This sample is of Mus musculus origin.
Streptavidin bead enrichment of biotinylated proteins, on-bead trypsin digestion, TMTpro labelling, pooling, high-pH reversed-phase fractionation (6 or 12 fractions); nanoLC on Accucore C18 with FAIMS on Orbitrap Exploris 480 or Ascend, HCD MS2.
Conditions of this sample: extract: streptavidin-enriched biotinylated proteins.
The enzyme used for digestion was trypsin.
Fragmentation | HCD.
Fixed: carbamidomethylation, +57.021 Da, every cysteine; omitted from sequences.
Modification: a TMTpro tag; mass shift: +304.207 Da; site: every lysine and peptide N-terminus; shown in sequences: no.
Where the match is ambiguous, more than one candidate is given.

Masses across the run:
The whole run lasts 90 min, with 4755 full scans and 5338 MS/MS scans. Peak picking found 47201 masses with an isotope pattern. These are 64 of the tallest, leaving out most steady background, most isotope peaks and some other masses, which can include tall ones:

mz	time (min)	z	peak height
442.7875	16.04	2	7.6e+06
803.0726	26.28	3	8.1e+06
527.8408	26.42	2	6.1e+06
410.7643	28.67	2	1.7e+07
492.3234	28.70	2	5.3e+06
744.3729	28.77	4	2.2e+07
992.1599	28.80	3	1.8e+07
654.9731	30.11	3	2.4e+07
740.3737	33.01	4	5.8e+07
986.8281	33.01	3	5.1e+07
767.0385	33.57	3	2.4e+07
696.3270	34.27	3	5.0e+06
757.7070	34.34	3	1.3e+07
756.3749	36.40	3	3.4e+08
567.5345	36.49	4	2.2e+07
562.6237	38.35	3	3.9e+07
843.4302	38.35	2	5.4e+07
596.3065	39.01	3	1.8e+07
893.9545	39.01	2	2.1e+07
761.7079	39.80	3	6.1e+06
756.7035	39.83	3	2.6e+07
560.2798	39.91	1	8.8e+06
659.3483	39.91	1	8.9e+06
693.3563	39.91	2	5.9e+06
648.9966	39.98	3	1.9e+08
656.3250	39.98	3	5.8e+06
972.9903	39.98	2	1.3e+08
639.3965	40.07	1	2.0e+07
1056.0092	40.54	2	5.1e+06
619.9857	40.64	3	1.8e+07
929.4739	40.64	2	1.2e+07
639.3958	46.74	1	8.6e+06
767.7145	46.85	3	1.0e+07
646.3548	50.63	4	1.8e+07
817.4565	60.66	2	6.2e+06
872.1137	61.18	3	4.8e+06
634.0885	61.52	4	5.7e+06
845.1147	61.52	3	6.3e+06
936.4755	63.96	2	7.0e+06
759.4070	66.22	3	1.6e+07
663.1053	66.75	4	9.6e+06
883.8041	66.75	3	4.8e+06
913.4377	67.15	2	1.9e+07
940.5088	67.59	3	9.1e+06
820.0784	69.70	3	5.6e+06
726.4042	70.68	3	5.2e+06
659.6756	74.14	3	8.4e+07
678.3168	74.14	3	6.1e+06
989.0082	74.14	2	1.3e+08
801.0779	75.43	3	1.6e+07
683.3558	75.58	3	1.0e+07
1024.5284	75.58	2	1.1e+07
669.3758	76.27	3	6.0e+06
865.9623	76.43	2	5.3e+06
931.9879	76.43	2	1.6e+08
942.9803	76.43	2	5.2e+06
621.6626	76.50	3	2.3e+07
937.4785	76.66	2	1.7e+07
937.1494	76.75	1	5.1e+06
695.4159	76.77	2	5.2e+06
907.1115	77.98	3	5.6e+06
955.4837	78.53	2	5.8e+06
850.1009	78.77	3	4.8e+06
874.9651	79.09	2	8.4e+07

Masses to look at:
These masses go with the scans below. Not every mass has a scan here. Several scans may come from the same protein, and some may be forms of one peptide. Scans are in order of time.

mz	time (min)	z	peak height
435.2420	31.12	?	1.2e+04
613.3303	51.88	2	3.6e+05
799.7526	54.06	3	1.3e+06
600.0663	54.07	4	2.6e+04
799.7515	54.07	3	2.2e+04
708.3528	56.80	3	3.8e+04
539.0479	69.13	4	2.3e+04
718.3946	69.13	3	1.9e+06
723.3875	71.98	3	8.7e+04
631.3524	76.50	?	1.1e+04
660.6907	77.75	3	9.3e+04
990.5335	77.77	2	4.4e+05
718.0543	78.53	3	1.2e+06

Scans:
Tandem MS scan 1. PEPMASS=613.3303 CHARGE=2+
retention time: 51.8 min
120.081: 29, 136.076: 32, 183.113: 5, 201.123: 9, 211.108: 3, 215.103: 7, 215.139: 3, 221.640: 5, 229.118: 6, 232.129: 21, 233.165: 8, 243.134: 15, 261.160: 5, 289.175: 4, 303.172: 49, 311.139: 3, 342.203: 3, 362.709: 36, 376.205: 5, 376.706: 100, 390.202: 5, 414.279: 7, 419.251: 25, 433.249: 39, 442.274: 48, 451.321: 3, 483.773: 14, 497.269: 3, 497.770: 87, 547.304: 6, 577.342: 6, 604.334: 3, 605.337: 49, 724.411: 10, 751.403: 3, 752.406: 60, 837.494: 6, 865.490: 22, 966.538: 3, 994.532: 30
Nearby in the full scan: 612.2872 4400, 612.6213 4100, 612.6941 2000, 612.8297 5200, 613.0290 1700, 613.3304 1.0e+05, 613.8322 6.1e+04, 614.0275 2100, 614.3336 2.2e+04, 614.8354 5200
Marked peaks:
232.129	y2 +VN
442.274	b1 +H
605.337	b2 +Y
752.406	b3 +F
865.490	b4 +I
433.249	b4^2
994.532	b5 +E
497.770	b5^2
547.304	b6^2 +V
215.103	y2-NH3
414.279	a1
577.342	a2
724.411	a3
837.494	a4
966.538	a5
201.123	internal-EV-CO
211.108	internal-EV-H2O
215.139	internal-IE-CO
229.118	internal-EV
233.165	internal-FI-CO
243.134	internal-IE
261.160	internal-FI
311.139	internal-YF
342.203	internal-IEV
390.202	internal-FIE
120.081	immonium F
136.076	immonium Y
Proposed sequence: HYFIEVN
Certainty: 98%
Source protein: Pyruvate carboxylase, mitochondrial (Pc, Q05920)

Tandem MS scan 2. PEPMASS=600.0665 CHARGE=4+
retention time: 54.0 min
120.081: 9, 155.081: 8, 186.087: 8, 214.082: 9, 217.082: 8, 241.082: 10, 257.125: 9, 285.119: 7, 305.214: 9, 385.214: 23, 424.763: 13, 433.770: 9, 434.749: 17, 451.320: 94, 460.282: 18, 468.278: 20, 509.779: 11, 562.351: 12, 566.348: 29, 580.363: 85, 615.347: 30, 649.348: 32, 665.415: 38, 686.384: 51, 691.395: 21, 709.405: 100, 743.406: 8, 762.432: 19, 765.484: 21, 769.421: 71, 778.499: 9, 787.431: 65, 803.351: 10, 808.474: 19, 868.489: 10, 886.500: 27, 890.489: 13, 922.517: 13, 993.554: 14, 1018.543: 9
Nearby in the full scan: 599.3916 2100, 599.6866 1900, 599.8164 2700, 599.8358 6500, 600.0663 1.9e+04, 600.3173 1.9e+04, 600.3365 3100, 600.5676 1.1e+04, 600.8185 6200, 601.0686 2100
Marked peaks:
451.320	y1 +K
580.363	y2 +E
709.405	y3 +E
808.474	y4 +V
922.517	y5 +N
993.554	y6 +A
468.278	b1 +Y
615.347	b2 +F
686.384	b3 +A
787.431	b4 +T
886.500	b5 +V
562.351	y2-H2O
691.395	y3-H2O
769.421	b4-H2O
868.489	b5-H2O
186.087	internal-AN
217.082	internal-SE
120.081	immonium F
305.214	tag ion
Proposed sequence: YFATVSGSASEANVEEK
Certainty: 99%
Source protein: Unconventional myosin-Va (Myo5a, Q99104)

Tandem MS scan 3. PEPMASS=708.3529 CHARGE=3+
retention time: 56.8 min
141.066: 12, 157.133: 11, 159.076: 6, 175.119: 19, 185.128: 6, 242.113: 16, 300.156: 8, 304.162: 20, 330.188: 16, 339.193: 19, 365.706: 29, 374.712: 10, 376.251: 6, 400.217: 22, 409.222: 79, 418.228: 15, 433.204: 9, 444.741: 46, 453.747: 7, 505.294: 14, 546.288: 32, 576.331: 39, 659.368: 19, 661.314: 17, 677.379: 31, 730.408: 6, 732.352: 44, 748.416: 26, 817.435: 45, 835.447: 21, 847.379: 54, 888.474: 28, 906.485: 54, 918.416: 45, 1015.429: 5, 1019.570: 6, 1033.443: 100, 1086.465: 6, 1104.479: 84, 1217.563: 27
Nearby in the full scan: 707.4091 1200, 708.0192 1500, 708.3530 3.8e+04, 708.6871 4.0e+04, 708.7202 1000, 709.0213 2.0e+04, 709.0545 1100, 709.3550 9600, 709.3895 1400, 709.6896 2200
Marked peaks:
175.119	y1 +R
304.162	y2 +E
433.204	y3 +E
546.288	y4 +L
661.314	y5 +D
732.352	y6 +A
847.379	y7 +D
918.416	y8 +A
1033.443	y9 +D
1104.479	y10 +A
1217.563	y11 +L
376.251	b1 +A
505.294	b2 +E
576.331	b3 +A
677.379	b4 +T
748.416	b5 +A
835.447	b6 +S
906.485	b7 +A
1019.570	b8 +L
1015.429	y9-H2O
1086.465	y10-H2O
659.368	b4-H2O
730.408	b5-H2O
817.435	b6-H2O
888.474	b7-H2O
141.066	internal-AS-H2O
157.133	internal-AL-CO
159.076	internal-AS
185.128	internal-AL
300.156	internal-LAD
Proposed sequence: AEATASALADADADLEER
Certainty: 99%
Source protein: Charged multivesicular body protein 2a (Chmp2a, Q9DB34)

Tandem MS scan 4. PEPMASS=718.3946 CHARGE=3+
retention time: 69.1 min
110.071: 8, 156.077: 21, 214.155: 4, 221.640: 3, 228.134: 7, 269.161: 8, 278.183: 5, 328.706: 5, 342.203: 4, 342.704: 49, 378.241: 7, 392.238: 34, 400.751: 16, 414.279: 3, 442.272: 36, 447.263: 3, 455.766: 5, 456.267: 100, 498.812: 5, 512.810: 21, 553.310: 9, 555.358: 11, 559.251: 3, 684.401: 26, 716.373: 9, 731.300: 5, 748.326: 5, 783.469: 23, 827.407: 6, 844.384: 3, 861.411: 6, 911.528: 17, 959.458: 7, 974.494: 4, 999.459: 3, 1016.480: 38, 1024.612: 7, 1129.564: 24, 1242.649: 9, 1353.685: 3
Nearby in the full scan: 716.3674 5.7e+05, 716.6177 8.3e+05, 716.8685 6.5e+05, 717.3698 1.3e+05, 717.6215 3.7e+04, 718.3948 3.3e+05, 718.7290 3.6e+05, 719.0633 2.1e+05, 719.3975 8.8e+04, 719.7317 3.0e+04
Marked peaks:
156.077	y1 +H
269.161	y2 +L
553.310	y5 +GNI
716.373	y6 +Y
959.458	y8 +DQ
1016.480	y9 +G
1129.564	y10 +L
1242.649	y11 +I
442.272	b1 +H
221.640	b1^2
555.358	b2 +I
278.183	b2^2
684.401	b3 +E
342.704	b3^2
783.469	b4 +V
392.238	b4^2
911.528	b5 +Q
456.267	b5^2
1024.612	b6 +I
512.810	b6^2
827.407	y7-NH3
999.459	y9-NH3
1353.685	y12-NH3
447.263	b5-H2O^2
414.279	a1
228.134	internal-VQ
342.203	internal-IEV
110.071	immonium H
Proposed sequence: HIEVQILGDQYGNILH
Certainty: 99%
Source protein: Pyruvate carboxylase, mitochondrial (Pc, Q05920)

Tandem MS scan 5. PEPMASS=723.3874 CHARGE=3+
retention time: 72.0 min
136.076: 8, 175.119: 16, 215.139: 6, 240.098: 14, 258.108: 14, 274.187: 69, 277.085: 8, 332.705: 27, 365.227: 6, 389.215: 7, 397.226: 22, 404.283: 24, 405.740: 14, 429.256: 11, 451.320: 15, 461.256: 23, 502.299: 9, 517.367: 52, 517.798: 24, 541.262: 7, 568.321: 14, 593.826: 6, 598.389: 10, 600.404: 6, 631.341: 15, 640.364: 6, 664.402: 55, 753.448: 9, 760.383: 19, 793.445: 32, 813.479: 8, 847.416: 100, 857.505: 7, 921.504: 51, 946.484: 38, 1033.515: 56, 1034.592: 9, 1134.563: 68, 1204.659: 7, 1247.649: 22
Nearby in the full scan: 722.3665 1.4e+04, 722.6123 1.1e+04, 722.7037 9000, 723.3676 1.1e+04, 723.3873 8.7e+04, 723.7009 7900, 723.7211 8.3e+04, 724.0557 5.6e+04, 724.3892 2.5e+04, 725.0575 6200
Marked peaks:
175.119	y1 +R
274.187	y2 +V
389.215	y3 +D
502.299	y4 +L
631.341	y5 +E
760.383	y6 +E
847.416	y7 +S
946.484	y8 +V
1033.515	y9 +S
1134.563	y10 +T
1247.649	y11 +L
404.283	b1 +V
517.367	b2 +L
664.402	b3 +M[+15.9949]
793.445	b4 +E
921.504	b5 +Q
1034.592	b6 +L
600.404	b3-CH4SO
857.505	b5-CH4SO
1204.659	b8-H2O
215.139	internal-LT
240.098	internal-EQ-H2O
258.108	internal-EQ
277.085	internal-M[+15.9949]E
Proposed sequence: VLM[+15.9949]EQLTSVSEELDVR
Certainty: 99%
Source protein: Unconventional myosin-Va (Myo5a, Q99104)

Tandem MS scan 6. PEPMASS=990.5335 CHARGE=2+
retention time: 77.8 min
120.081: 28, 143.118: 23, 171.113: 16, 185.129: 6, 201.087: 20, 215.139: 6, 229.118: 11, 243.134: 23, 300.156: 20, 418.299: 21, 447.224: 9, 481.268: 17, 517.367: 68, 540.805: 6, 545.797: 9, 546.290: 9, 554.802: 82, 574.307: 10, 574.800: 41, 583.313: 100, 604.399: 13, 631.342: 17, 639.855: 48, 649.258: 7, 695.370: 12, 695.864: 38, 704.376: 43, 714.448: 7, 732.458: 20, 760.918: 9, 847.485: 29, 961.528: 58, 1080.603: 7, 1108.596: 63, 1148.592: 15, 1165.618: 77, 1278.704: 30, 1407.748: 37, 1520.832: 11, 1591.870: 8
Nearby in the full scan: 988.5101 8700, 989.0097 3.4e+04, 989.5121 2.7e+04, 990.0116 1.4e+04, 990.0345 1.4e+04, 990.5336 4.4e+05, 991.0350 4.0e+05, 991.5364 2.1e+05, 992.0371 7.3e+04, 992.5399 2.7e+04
Marked peaks:
418.299	b1 +L
517.367	b2 +V
604.399	b3 +S
732.458	b4 +Q
847.485	b5 +D
961.528	b6 +N
1108.596	b7 +F
1165.618	b8 +G
1278.704	b9 +L
1407.748	b10 +E
1520.832	b11 +L
1591.870	b12 +A
201.087	y2-H2O
300.156	y3-H2O
714.448	b4-H2O
1148.592	b8-NH3
1080.603	a7
143.118	internal-GL-CO
171.113	internal-GL
185.129	internal-LA
215.139	internal-LE-CO
229.118	internal-VE
243.134	internal-LE
447.224	internal-FGLE
120.081	immonium F
Proposed sequence: LVSQDNFGLELAAVEA
Certainty: 99%
Source protein: Spectrin beta chain (Sptbn2, Q68FG2)

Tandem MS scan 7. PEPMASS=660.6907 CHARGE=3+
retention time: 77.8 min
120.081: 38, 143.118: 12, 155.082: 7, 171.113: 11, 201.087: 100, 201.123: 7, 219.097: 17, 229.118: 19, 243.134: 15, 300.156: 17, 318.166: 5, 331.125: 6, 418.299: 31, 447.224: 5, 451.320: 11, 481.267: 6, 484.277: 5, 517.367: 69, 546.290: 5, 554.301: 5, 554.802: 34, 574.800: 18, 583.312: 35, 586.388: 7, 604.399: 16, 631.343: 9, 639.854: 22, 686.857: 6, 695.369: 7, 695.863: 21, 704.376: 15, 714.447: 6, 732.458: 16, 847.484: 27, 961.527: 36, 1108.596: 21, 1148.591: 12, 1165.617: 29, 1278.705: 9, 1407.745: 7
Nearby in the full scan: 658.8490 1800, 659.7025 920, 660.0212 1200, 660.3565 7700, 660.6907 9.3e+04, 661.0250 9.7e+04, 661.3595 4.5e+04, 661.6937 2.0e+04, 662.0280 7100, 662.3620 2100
Same neutral mass as scan 6, at another charge and at about the same time. The peaks in common include that scan's b3, b4, b5, b6, b7, b8, b9 and b10.
Marked peaks:
219.097	y2 +EA
318.166	y3 +V
418.299	b1 +L
517.367	b2 +V
604.399	b3 +S
732.458	b4 +Q
847.484	b5 +D
961.527	b6 +N
1108.596	b7 +F
1165.617	b8 +G
1278.705	b9 +L
1407.745	b10 +E
201.087	y2-H2O
300.156	y3-H2O
586.388	b3-H2O
714.447	b4-H2O
1148.591	b8-NH3
143.118	internal-GL-CO
171.113	internal-GL
201.123	internal-VE-CO
229.118	internal-VE
243.134	internal-LE
331.125	internal-SQD
447.224	internal-FGLE
120.081	immonium F
Proposed sequence: LVSQDNFGLELAAVEA
Certainty: 99%
Source protein: Spectrin beta chain (Sptbn2, Q68FG2)

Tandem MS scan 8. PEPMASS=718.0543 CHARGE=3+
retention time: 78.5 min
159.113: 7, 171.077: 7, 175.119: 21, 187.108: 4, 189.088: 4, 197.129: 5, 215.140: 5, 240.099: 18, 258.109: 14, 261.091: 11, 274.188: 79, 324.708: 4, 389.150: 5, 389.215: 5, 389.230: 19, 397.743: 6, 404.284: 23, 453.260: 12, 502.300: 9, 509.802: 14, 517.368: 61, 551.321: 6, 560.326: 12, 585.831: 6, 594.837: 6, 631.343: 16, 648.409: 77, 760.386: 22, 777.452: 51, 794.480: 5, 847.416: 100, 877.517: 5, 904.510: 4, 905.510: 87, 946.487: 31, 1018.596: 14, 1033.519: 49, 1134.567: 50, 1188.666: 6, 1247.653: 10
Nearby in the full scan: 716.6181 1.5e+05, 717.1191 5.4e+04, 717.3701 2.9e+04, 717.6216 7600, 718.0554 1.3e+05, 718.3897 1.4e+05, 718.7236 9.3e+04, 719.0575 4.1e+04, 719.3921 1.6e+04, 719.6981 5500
Against scan 5, the neutral mass is about 16.00 Da lighter. Recurring here: scan 5's y4, y5, y6, y7, y8, y9, y10 and y11. Moved by the same mass: that scan's b3 to 648.409, b4 to 777.452, b5 to 905.510, b6 to 1018.596.
Marked peaks:
175.119	y1 +R
274.188	y2 +V
389.215	y3 +D
502.300	y4 +L
631.343	y5 +E
760.386	y6 +E
847.416	y7 +S
946.487	y8 +V
1033.519	y9 +S
1134.567	y10 +T
1247.653	y11 +L
404.284	b1 +V
517.368	b2 +L
648.409	b3 +M
777.452	b4 +E
905.510	b5 +Q
1018.596	b6 +L
1188.666	b8-H2O
877.517	a5
159.113	internal-SV-CO
171.077	internal-TS-H2O
187.108	internal-SV
189.088	internal-TS
197.129	internal-LT-H2O
215.140	internal-LT
240.099	internal-EQ-H2O
258.109	internal-EQ
261.091	internal-ME
389.150	internal-MEQ
Proposed sequence: VLMEQLTSVSEELDVR
Certainty: 99%
Source protein: Unconventional myosin-Va (Myo5a, Q99104)

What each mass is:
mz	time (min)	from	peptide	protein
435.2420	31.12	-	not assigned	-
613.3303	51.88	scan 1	HYFIEVN	Pc
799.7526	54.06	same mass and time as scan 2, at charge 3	YFATVSGSASEANVEEK	Myo5a
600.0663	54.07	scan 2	YFATVSGSASEANVEEK	Myo5a
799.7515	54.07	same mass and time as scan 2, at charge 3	YFATVSGSASEANVEEK	Myo5a
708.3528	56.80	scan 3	AEATASALADADADLEER	Chmp2a
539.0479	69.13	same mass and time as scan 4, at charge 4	HIEVQILGDQYGNILH	Pc
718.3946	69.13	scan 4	HIEVQILGDQYGNILH	Pc
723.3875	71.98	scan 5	VLM[+15.9949]EQLTSVSEELDVR	Myo5a
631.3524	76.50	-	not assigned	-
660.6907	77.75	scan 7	LVSQDNFGLELAAVEA	Sptbn2
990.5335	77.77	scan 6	LVSQDNFGLELAAVEA	Sptbn2
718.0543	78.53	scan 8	VLMEQLTSVSEELDVR	Myo5a

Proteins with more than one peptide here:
- Scans 1 and 4: 2 peptides of Pyruvate carboxylase, mitochondrial (Pc, Q05920). These scans cover residues 244-259 and 320-326 of its 1178 residues.
- Scans 2, 5 and 8: 2 peptides of Unconventional myosin-Va (Myo5a, Q99104). These scans cover residues 179-195 and 1247-1262 of its 1853 residues.